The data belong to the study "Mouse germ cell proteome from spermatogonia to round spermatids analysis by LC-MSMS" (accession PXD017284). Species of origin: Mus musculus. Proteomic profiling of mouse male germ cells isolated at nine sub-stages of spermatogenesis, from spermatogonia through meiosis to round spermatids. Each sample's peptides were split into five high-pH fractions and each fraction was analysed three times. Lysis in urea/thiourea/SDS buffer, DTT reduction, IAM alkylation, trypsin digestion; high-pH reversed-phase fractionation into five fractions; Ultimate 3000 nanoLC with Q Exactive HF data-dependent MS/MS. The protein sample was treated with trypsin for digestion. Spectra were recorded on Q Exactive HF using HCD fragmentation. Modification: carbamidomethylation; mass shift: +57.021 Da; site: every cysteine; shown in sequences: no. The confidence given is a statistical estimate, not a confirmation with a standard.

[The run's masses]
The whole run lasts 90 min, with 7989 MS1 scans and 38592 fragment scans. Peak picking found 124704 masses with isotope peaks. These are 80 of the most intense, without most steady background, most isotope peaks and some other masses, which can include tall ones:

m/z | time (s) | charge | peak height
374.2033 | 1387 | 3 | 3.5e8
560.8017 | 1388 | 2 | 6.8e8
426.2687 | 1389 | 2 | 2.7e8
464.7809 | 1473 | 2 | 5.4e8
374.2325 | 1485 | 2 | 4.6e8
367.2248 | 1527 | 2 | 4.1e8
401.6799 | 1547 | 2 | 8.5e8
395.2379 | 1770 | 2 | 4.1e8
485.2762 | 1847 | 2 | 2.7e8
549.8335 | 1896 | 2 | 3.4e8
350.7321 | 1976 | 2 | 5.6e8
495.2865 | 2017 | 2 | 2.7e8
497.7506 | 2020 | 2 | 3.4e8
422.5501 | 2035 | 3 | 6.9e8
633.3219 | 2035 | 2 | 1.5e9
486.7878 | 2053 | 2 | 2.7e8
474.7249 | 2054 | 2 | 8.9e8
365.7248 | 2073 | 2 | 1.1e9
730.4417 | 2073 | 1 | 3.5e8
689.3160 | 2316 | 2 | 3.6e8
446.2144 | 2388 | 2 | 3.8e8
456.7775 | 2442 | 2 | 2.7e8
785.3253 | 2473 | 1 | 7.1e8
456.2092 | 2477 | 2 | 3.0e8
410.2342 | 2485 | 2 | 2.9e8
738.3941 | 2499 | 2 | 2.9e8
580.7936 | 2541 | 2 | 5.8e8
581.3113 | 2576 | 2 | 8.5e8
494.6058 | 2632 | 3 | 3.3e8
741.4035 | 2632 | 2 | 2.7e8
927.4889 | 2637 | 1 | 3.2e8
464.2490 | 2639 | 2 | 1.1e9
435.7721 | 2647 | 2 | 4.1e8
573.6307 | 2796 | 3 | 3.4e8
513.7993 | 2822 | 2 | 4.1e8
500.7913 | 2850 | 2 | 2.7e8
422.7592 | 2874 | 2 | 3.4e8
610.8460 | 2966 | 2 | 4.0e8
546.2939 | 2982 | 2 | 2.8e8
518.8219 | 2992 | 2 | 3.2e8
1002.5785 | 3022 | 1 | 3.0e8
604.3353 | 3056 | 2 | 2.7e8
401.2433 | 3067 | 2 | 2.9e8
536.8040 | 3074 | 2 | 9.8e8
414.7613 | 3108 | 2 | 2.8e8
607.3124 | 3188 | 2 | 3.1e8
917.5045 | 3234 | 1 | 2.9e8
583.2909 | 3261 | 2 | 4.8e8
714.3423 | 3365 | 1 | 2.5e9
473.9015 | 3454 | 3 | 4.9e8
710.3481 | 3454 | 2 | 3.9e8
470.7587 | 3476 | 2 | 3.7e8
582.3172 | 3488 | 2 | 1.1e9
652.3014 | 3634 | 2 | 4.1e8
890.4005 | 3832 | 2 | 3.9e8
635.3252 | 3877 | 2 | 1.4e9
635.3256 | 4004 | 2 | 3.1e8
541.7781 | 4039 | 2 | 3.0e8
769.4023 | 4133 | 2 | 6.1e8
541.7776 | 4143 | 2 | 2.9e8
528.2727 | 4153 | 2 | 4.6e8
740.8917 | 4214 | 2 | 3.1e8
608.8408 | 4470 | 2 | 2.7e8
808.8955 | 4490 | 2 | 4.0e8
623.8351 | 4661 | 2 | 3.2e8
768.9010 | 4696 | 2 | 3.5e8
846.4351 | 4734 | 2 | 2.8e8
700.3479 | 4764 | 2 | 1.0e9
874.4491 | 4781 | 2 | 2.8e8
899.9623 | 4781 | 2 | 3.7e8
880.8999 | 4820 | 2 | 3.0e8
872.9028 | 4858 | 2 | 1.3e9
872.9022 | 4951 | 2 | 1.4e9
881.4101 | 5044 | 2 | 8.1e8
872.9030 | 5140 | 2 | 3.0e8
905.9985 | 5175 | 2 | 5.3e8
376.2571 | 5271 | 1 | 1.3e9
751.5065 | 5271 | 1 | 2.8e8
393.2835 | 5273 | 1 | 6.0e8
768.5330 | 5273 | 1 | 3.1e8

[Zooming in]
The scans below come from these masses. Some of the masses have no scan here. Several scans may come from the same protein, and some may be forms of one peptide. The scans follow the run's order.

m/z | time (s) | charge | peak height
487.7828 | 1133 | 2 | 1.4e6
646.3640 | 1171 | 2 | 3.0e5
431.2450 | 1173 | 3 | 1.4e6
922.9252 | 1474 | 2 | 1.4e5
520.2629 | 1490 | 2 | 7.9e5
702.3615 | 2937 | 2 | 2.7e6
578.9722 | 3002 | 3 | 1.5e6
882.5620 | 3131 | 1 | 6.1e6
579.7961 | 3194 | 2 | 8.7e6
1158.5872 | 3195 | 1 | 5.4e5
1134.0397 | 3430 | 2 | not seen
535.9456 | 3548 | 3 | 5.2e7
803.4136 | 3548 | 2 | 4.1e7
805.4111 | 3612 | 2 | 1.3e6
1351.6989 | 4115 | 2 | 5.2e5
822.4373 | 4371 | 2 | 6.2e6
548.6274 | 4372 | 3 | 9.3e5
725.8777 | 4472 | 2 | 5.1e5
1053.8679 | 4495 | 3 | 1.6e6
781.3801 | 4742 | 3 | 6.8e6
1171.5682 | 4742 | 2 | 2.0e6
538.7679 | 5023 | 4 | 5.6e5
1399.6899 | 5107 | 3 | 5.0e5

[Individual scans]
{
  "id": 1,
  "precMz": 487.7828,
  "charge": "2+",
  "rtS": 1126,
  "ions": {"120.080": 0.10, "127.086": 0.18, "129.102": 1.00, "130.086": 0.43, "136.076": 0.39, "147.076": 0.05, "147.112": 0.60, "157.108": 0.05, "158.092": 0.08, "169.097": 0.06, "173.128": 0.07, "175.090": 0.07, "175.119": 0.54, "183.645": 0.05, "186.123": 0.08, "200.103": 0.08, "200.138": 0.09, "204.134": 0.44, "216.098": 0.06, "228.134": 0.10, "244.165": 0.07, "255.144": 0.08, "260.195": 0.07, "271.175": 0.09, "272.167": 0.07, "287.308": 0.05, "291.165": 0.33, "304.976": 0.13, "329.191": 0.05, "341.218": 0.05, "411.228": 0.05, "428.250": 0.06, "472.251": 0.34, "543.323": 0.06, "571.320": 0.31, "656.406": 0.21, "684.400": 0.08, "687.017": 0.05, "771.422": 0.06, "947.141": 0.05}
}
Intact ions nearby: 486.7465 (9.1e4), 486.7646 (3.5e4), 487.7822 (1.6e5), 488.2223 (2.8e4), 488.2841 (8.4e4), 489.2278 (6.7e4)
Annotated peaks:
y1: 147.112
y2: 204.134
y3: 291.165
b4: 472.251
b5: 571.320
b6: 684.400
b7: 771.422
y1-H2O: 129.102
y1-NH3: 130.086
y2-H2O: 186.123
a5: 543.323
a6: 656.406
Match: RVSEVLSGK, firm, 99%
Protein: Ubiquitin carboxyl-terminal hydrolase 26 (Usp26, Q99MX1)

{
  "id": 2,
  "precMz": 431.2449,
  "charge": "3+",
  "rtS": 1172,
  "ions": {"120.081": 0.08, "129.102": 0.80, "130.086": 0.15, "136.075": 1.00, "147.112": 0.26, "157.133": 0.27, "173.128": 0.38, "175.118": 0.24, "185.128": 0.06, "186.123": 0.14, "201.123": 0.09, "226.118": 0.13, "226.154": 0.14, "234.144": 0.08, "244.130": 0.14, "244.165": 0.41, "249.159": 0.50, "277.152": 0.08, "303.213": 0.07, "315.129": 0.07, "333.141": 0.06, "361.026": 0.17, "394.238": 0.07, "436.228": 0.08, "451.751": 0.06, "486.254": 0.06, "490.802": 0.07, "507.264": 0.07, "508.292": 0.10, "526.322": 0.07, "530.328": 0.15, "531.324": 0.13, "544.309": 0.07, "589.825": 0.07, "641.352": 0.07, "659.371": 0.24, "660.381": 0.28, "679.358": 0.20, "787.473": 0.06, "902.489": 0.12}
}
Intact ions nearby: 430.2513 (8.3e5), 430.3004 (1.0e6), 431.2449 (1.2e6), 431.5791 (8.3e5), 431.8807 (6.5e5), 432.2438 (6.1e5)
Annotated peaks:
y1: 147.112
y2: 244.165
y5: 530.328
y6: 659.371
y7: 787.473
y7++: 394.238
y8: 902.489
y8++: 451.751
y9++: 508.292
y10++: 589.825
b2: 277.152
y1-H2O: 129.102
y1-NH3: 130.086
y2-H2O: 226.154
y6-H2O: 641.352
a2: 249.159
internal GK: 186.123
internal DK: 244.130
internal LDKE: 486.254
imm Y: 136.075
Match: IYLDKETGKPK, firm, 99%
Protein: RNA-binding protein EWS (Ewsr1, Q61545)

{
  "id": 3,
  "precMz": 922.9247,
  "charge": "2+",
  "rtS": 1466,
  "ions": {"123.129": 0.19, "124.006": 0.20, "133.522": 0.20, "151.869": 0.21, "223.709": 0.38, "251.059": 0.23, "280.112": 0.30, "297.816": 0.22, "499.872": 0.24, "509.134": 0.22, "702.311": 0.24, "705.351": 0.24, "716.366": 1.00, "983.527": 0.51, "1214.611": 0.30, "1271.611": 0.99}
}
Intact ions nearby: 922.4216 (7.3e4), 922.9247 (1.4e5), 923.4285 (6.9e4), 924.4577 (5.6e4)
Annotated peaks:
y7: 716.366
y10: 983.527
y13: 1214.611
y14: 1271.611
a2: 280.112
Match: CFQHGSGSPAVPSSQAAR picked at isotope +1, tentative, 60%
Protein: DNA repair and recombination protein RAD54B (Rad54b, Q6PFE3), if the peptide is right

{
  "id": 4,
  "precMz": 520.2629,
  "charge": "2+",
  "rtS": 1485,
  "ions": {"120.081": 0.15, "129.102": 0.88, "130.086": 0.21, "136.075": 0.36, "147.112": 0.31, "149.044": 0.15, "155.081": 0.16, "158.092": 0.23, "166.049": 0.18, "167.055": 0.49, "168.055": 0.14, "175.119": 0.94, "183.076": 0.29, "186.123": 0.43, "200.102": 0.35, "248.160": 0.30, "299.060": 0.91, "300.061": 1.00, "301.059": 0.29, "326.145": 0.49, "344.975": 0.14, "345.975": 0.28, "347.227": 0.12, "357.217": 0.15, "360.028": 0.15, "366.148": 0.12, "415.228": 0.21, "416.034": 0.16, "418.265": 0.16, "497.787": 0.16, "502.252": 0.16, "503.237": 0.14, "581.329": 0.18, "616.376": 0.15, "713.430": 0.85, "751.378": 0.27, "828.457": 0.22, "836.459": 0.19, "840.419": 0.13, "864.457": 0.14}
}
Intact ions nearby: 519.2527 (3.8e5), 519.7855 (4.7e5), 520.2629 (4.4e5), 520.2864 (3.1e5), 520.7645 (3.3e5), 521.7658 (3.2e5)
Annotated peaks:
y1: 147.112
y2: 248.160
y3: 347.227
y4: 418.265
y5: 581.329
y7: 840.419
b2: 200.102
y1-H2O: 129.102
y1-NH3: 130.086
b2-NH3: 183.076
imm Y: 136.075
Match: AQQMYAVTK, firm, 99%
Protein: DNA polymerase subunit gamma-1 (Polg, P54099)

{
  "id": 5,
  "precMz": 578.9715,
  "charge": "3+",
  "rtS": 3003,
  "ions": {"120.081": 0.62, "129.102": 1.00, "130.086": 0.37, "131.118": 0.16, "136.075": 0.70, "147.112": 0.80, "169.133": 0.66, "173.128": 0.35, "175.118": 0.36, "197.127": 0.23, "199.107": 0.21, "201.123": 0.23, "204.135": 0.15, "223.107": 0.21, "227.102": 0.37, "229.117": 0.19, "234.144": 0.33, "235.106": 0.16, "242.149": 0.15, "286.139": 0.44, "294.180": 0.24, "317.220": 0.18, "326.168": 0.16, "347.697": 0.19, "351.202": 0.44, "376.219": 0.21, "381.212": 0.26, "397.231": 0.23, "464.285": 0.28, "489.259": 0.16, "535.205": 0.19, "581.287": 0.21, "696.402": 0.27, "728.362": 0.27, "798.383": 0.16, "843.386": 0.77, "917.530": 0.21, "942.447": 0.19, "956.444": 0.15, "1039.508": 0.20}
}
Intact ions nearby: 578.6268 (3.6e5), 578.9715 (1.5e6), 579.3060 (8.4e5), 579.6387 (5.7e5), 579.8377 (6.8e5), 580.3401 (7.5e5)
Annotated peaks:
y1: 147.112
y2: 234.144
y3: 381.212
y5: 581.287
y6: 728.362
y7: 843.386
y8: 942.447
y9: 1039.508
b2++: 129.102
b6: 696.402
b7++: 397.231
y1-NH3: 130.086
internal VP-CO: 169.133
internal VP: 197.127
internal PE-CO: 199.107
internal EV-CO: 201.123
internal PE: 227.102
internal EV: 229.117
internal FS: 235.106
internal PEV: 326.168
imm F: 120.081
Match: KKNPEVPVN(deam)FAEFSK, firm, 99%
Protein: High mobility group protein B3 (Hmgb3, O54879)

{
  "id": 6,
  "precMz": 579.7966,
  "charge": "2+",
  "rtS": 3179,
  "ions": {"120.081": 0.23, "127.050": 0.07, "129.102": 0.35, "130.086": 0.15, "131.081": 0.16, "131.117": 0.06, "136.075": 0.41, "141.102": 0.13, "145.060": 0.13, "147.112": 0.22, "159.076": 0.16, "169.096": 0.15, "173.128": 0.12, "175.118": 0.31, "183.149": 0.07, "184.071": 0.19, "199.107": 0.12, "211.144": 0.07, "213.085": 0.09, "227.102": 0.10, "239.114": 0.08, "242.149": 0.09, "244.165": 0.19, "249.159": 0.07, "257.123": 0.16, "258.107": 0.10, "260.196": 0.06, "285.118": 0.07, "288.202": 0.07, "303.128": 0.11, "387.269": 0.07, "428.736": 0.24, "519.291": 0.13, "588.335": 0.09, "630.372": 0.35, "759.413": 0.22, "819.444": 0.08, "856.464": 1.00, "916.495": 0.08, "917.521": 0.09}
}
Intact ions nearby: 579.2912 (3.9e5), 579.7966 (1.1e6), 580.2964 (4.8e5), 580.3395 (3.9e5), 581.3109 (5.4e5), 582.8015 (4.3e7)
Annotated peaks:
y1: 175.118
y2: 288.202
y3: 387.269
y5: 630.372
y6: 759.413
y7: 856.464
y7++: 428.736
b2: 145.060
b4: 303.128
b2-H2O: 127.050
b3-H2O: 184.071
b4-H2O: 285.118
internal GT-CO: 131.081
internal GT: 159.076
internal TP: 199.107
internal PE: 227.102
Match: GSGTPEGWVLR, firm, 99%
Protein: EZH inhibitory protein (Ezhip, B1B0V2)

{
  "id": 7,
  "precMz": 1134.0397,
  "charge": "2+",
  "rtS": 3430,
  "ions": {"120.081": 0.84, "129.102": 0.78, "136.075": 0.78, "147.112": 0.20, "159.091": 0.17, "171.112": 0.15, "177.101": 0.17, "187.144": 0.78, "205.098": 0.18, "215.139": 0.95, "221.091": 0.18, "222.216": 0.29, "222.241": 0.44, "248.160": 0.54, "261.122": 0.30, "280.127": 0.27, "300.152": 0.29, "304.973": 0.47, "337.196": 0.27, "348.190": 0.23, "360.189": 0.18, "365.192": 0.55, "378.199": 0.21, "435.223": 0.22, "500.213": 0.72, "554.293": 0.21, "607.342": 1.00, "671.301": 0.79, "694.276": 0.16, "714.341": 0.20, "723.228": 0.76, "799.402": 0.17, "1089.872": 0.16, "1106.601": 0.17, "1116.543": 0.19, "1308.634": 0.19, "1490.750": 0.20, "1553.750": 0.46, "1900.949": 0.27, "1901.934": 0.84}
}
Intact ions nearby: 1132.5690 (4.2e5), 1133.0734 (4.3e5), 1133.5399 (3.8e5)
Annotated peaks:
y1: 147.112
y2: 248.160
y5: 607.342
y11: 1308.634
b2: 171.112
b3: 300.152
y1-H2O: 129.102
internal PYV: 360.189
imm Y: 136.075
imm W: 159.091
Match: LGEMWNNLSDNEKQPYVTK picked at isotope +1, good, 90%
Protein: High mobility group protein B3 (Hmgb3, O54879)

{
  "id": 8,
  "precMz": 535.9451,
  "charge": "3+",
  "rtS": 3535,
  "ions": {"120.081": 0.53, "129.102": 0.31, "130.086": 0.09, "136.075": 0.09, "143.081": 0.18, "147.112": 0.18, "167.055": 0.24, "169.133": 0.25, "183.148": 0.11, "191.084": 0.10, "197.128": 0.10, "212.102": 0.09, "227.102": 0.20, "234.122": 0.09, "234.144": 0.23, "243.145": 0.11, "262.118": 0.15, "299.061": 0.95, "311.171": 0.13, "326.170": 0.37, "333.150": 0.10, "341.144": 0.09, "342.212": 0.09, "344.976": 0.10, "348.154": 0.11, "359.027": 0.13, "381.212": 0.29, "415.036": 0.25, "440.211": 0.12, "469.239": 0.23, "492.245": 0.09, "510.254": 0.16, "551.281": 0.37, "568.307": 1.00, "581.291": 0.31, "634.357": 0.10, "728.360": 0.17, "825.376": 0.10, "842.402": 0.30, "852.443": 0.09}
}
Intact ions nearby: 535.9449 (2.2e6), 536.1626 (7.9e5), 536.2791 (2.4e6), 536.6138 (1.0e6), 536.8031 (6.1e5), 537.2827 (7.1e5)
Compared with scan 5, this peptide measures about 129.08 Da lighter. The peaks in common include scan 5's y1, y2, y3, y5 and y6.
Annotated peaks:
y1: 147.112
y2: 234.144
y3: 381.212
y4: 510.254
y5: 581.291
y6: 728.360
y7: 842.402
b2: 243.145
b4: 469.239
b5: 568.307
y1-H2O: 129.102
y1-NH3: 130.086
y4-H2O: 492.245
y7-NH3: 825.376
b5-NH3: 551.281
internal VP-CO: 169.133
internal VP: 197.128
internal NP: 212.102
internal PE: 227.102
internal NF-CO: 234.122
internal NF: 262.118
internal PVN: 311.171
internal PEV: 326.170
internal NPE: 341.144
internal FAE: 348.154
internal NPEV: 440.211
imm F: 120.081
Match: KNPEVPVNFAEFSK, firm, 99%
Protein: High mobility group protein B3 (Hmgb3, O54879)

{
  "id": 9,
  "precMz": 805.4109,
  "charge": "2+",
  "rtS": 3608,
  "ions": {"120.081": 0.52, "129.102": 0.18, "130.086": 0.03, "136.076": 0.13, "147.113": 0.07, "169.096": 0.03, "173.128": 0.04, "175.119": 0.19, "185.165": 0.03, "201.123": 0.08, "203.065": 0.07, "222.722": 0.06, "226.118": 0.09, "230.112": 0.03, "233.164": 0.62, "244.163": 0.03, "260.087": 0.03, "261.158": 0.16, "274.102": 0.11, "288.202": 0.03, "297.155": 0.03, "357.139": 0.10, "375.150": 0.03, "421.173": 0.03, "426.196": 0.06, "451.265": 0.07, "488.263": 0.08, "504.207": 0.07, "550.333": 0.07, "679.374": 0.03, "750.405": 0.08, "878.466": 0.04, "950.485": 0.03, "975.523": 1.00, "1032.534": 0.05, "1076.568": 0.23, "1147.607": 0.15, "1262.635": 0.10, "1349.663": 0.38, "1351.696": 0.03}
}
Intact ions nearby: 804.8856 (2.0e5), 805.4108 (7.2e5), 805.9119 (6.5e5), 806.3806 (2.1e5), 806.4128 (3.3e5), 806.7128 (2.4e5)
Annotated peaks:
y1: 175.119
y2: 288.202
y3: 451.265
y4: 550.333
y5: 679.374
y6: 750.405
y7: 878.466
y8: 975.523
y8++: 488.263
y9: 1076.568
y10: 1147.607
y11: 1262.635
y12: 1349.663
b2: 261.158
a2: 233.164
internal IS-CO: 173.128
internal IS: 201.123
internal SD: 203.065
internal PQ: 226.118
internal SDA: 274.102
internal PQA: 297.155
internal SDAT: 375.150
internal PQAE: 426.196
imm F: 120.081
imm Y: 136.076
Match: FISDATPQAEVYLR, firm, 99%
Protein: TBC1 domain family member 7 (Tbc1d7, Q9D0K0)

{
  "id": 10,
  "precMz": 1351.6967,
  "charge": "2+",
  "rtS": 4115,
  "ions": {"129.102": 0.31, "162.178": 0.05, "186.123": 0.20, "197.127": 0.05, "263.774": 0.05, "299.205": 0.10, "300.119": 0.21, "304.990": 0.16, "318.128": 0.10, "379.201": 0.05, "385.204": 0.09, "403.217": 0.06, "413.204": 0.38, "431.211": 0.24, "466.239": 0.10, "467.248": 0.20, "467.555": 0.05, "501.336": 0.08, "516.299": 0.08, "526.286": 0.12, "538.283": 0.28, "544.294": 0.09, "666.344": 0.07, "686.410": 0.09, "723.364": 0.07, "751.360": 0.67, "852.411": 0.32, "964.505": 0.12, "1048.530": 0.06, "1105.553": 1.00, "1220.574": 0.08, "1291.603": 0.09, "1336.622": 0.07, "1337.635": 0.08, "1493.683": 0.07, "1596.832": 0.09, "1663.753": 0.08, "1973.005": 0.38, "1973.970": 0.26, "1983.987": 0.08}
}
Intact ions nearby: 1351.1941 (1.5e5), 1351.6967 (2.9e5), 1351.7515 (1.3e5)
Annotated peaks:
y3: 379.201
y4: 466.239
y7: 751.360
y8: 852.411
y10: 1048.530
y11: 1105.553
y12: 1220.574
y13: 1291.603
y15: 1493.683
y17: 1663.753
y20: 1973.005
b3: 318.128
b4: 431.211
b5: 544.294
b16: 1596.832
y1-H2O: 129.102
b3-H2O: 300.119
b4-H2O: 413.204
b5-H2O: 526.286
a4: 403.217
a5: 516.299
internal GK: 186.123
internal PV: 197.127
internal LGK: 299.205
internal VTPS: 385.204
Match: ETSLLGKPVLGLSDAN(deam)GPVTPSTSTMK picked at isotope +1, good, 90%
Protein: E3 ubiquitin-protein ligase RAD18 (Rad18, Q9QXK2)

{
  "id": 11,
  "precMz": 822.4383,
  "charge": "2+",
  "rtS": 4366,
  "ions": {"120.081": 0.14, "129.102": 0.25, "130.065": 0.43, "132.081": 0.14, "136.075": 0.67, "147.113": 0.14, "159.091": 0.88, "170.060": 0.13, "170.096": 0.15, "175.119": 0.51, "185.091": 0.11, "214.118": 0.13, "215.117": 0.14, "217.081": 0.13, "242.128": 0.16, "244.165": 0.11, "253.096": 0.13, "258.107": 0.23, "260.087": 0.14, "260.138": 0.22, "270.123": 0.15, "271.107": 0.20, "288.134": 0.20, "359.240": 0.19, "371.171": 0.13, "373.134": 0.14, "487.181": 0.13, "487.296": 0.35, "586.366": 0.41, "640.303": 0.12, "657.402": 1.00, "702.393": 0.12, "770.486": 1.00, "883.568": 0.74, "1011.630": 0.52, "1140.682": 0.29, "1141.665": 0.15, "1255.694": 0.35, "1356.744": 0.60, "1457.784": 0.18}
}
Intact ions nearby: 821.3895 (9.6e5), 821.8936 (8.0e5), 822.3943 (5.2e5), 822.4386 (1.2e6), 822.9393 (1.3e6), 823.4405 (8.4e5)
Annotated peaks:
y1: 175.119
y3: 359.240
y4: 487.296
y5: 586.366
y6: 657.402
y7: 770.486
y8: 883.568
y9: 1011.630
y10: 1140.682
y11: 1255.694
y12: 1356.744
y13: 1457.784
b2: 288.134
b2-H2O: 270.123
b3-H2O: 371.171
a2: 260.138
internal TD: 217.081
internal EQ: 258.107
internal DEQ: 373.134
imm W: 159.091
Match: WTTDEQLLAVQAIR, firm, 99%
Protein: REST corepressor 2 (Rcor2, Q8C796)

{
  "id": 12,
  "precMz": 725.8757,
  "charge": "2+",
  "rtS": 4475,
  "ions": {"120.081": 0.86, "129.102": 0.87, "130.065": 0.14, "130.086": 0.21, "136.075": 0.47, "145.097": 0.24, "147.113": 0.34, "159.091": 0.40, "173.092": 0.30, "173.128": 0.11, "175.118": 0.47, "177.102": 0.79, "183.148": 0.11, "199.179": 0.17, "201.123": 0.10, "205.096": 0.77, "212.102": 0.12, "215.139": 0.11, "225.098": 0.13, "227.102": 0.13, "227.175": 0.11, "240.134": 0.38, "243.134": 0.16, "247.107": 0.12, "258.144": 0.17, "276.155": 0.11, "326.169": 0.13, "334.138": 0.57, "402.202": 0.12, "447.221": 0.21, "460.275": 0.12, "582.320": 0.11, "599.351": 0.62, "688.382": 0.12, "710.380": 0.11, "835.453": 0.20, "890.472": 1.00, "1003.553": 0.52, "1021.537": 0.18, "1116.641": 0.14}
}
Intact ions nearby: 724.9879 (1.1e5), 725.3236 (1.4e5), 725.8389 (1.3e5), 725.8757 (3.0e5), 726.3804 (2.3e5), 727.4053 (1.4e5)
Annotated peaks:
y1: 147.113
y2: 276.155
y4: 460.275
y6: 688.382
y7: 835.453
y8: 1021.537
b2: 173.092
y1-H2O: 129.102
y1-NH3: 130.086
y2-H2O: 258.144
a2: 145.097
internal FLDA: 447.221
imm F: 120.081
imm W: 159.091
Match: TAEKWFLDALEK, firm, 99%
Protein: Cell division cycle protein 16 homolog (Cdc16, Q8R349)

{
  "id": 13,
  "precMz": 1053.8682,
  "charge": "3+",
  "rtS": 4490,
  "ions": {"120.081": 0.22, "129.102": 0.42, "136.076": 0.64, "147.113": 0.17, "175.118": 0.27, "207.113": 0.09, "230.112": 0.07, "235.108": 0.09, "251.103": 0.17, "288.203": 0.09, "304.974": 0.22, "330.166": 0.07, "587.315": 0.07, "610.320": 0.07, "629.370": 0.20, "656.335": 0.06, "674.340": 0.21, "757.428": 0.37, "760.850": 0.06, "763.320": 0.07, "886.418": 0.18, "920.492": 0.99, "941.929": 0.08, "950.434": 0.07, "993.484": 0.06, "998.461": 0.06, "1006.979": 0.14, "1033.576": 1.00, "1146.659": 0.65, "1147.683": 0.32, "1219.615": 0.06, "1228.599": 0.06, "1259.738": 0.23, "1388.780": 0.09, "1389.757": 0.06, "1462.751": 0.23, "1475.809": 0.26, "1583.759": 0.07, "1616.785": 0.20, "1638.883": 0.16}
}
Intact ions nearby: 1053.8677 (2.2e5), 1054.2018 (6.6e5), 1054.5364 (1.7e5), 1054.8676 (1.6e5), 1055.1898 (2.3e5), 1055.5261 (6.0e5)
Annotated peaks:
y1: 175.118
y2: 288.203
y5: 629.370
y6: 757.428
y7: 920.492
y8: 1033.576
y9: 1146.659
y10: 1259.738
y11: 1388.780
y12: 1475.809
y13: 1638.883
b5: 587.315
b6: 674.340
b8: 886.418
b11: 1228.599
b13++: 760.850
b16++: 950.434
b17++: 1006.979
b6-H2O: 656.335
b16-NH3++: 941.929
b17-NH3++: 998.461
internal TQ: 230.112
internal YS: 251.103
internal SEL: 330.166
imm Y: 136.076
Match: KTQQTSPDKVDYEYSELLLYQNQVLR picked at isotope +1, firm, 99%
Protein: N-alpha-acetyltransferase 15, NatA auxiliary subunit (Naa15, Q80UM3)

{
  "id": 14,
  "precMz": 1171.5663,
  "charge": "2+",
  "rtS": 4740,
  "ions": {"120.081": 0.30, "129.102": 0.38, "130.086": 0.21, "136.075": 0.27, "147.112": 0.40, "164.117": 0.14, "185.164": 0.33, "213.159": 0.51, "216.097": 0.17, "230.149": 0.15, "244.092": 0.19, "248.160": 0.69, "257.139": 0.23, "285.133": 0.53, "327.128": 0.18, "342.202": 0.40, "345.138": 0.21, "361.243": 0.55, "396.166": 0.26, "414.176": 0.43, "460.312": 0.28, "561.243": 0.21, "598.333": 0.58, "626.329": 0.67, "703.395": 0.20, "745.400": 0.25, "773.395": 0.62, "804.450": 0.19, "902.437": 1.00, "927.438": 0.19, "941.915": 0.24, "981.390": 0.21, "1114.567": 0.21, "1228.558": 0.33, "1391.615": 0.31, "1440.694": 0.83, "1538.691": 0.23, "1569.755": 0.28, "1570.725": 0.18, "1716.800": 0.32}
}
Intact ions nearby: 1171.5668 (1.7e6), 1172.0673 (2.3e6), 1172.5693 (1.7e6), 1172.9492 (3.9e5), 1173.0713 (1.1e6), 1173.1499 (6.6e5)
Annotated peaks:
y1: 147.112
y2: 248.160
y3: 361.243
y4: 460.312
y6: 703.395
y7: 804.450
y9: 1114.567
y12: 1440.694
y14: 1716.800
y15++: 927.438
b2: 213.159
b3: 342.202
b5: 626.329
b6: 773.395
b7: 902.437
b10: 1228.558
b11: 1391.615
b12: 1538.691
b15++: 941.915
y1-H2O: 129.102
y1-NH3: 130.086
y2-H2O: 230.149
a2: 185.164
a5: 598.333
a6: 745.400
internal TN: 216.097
internal NE: 244.092
internal FH-CO: 257.139
internal FH: 285.133
internal PND: 327.128
internal TNE: 345.138
internal EFH-H2O: 396.166
internal EFH: 414.176
internal EFHF: 561.243
imm F: 120.081
imm Y: 136.075
Match: VLEFHFEPNDYFTNEVLTK, firm, 99%
Protein: Nucleosome assembly protein 1-like 1 (Nap1l1, P28656)

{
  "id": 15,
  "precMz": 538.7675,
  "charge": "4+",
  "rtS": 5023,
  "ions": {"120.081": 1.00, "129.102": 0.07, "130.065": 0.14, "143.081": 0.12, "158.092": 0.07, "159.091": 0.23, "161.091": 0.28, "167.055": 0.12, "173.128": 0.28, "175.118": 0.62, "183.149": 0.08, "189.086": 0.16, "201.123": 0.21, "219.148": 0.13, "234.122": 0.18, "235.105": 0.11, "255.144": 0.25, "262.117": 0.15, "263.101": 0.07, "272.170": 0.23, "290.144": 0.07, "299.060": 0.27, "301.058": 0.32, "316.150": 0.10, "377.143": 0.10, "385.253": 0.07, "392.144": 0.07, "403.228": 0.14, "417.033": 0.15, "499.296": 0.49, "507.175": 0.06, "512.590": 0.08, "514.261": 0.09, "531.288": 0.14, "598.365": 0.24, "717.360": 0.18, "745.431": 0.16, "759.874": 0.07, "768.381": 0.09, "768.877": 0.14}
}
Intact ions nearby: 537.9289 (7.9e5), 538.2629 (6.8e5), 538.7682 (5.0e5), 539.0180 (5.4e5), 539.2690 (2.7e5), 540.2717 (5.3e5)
Annotated peaks:
y1: 175.118
y2: 290.144
y3: 403.228
y4: 531.288
y5: 717.360
y12++: 768.381
b2: 189.086
y1-NH3: 158.092
y4-NH3: 514.261
a2: 161.091
internal TVD: 316.150
imm W: 159.091
y12++ isotope: 768.877
Match: TSTVDLPIESQLLWQLDR with a calcium ion in place of two protons (+37.947 Da); the site is not settled, tentative, 40%
Protein: Heat shock 70 kDa protein 4 (Hspa4, Q571M2), if the peptide is right

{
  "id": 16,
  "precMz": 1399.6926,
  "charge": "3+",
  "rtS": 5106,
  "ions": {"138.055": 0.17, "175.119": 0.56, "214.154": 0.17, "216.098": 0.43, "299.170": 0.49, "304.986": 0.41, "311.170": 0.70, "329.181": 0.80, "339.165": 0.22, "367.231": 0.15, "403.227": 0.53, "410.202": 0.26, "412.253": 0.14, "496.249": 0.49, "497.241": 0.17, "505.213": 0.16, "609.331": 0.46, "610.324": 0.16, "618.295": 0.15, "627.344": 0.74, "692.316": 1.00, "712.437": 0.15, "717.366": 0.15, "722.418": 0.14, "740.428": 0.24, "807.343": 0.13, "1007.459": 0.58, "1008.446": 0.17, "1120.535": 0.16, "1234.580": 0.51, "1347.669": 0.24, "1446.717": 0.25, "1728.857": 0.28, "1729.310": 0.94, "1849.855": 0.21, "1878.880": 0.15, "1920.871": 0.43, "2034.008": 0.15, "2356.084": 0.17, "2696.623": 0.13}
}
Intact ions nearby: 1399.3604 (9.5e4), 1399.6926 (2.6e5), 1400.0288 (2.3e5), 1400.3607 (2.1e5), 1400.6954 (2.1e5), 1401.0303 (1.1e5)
Annotated peaks:
y1: 175.119
y3: 403.227
y6: 692.316
y7: 807.343
y9: 1007.459
y10: 1120.535
y11: 1234.580
y12: 1347.669
y13: 1446.717
y16: 1849.855
y17: 1920.871
b3: 329.181
b7: 627.344
b8: 740.428
b3-H2O: 311.170
b7-H2O: 609.331
b7-NH3: 610.324
b8-H2O: 722.418
a8: 712.437
internal SQ: 216.098
internal QLG: 299.170
internal PMFE: 505.213
internal PMFEL: 618.295
internal PMFELV: 717.366
Match: LSQLGGALPMFELVEQQPSHLACQDVLNLSLDSSDVER picked at isotope +1, fair, 65%; LSQLGGALPMFELVEQ(deam)QPSHLACQDVLNLSLDSSDVER, speculative, 15%; LSQLGGALPMFELVEQQ(deam)PSHLACQDVLNLSLDSSDVER, speculative, 10%
Protein: Cysteine protease ATG4B (Atg4b, Q8BGE6)

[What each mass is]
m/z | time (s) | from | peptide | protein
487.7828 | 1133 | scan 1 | RVSEVLSGK | Usp26
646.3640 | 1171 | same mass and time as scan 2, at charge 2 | IYLDKETGKPK | Ewsr1
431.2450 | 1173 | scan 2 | IYLDKETGKPK | Ewsr1
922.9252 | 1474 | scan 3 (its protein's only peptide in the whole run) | CFQHGSGSPAVPSSQAAR picked at isotope +1 (uncertain) | Rad54b, if the peptide is right (rests on one peptide)
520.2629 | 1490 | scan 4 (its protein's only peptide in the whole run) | AQQMYAVTK | Polg (rests on one peptide)
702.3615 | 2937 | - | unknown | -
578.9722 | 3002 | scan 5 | KKNPEVPVN(deam)FAEFSK | Hmgb3
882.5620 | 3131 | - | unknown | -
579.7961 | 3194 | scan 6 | GSGTPEGWVLR | Ezhip
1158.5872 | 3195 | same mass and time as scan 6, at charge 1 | GSGTPEGWVLR | Ezhip
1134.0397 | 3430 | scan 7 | LGEMWNNLSDNEKQPYVTK picked at isotope +1 | Hmgb3
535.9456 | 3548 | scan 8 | KNPEVPVNFAEFSK | Hmgb3
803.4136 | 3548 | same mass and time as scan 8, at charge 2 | KNPEVPVNFAEFSK | Hmgb3
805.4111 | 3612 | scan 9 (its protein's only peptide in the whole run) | FISDATPQAEVYLR | Tbc1d7 (rests on one peptide)
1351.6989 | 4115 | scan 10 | ETSLLGKPVLGLSDAN(deam)GPVTPSTSTMK picked at isotope +1 | Rad18
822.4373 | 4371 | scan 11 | WTTDEQLLAVQAIR | Rcor2
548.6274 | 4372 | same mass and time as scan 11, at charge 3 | WTTDEQLLAVQAIR | Rcor2
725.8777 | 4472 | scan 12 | TAEKWFLDALEK | Cdc16
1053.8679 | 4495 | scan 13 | KTQQTSPDKVDYEYSELLLYQNQVLR picked at isotope +1 | Naa15
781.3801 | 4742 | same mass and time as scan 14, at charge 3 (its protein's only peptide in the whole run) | VLEFHFEPNDYFTNEVLTK | Nap1l1 (rests on one peptide)
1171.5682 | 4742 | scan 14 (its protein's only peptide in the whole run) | VLEFHFEPNDYFTNEVLTK | Nap1l1 (rests on one peptide)
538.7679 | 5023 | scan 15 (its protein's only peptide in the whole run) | TSTVDLPIESQLLWQLDR with a calcium ion in place of two protons (+37.947 Da) (unlocalised) (only a guess) | Hspa4, if the peptide is right (rests on one peptide)
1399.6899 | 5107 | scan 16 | LSQLGGALPMFELVEQQPSHLACQDVLNLSLDSSDVER picked at isotope +1 (uncertain) | Atg4b

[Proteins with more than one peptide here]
- Scans 5, 7 and 8: 3 peptides of High mobility group protein B3 (Hmgb3, O54879). These scans cover residues 29-43 and 127-145 of its 200 residues.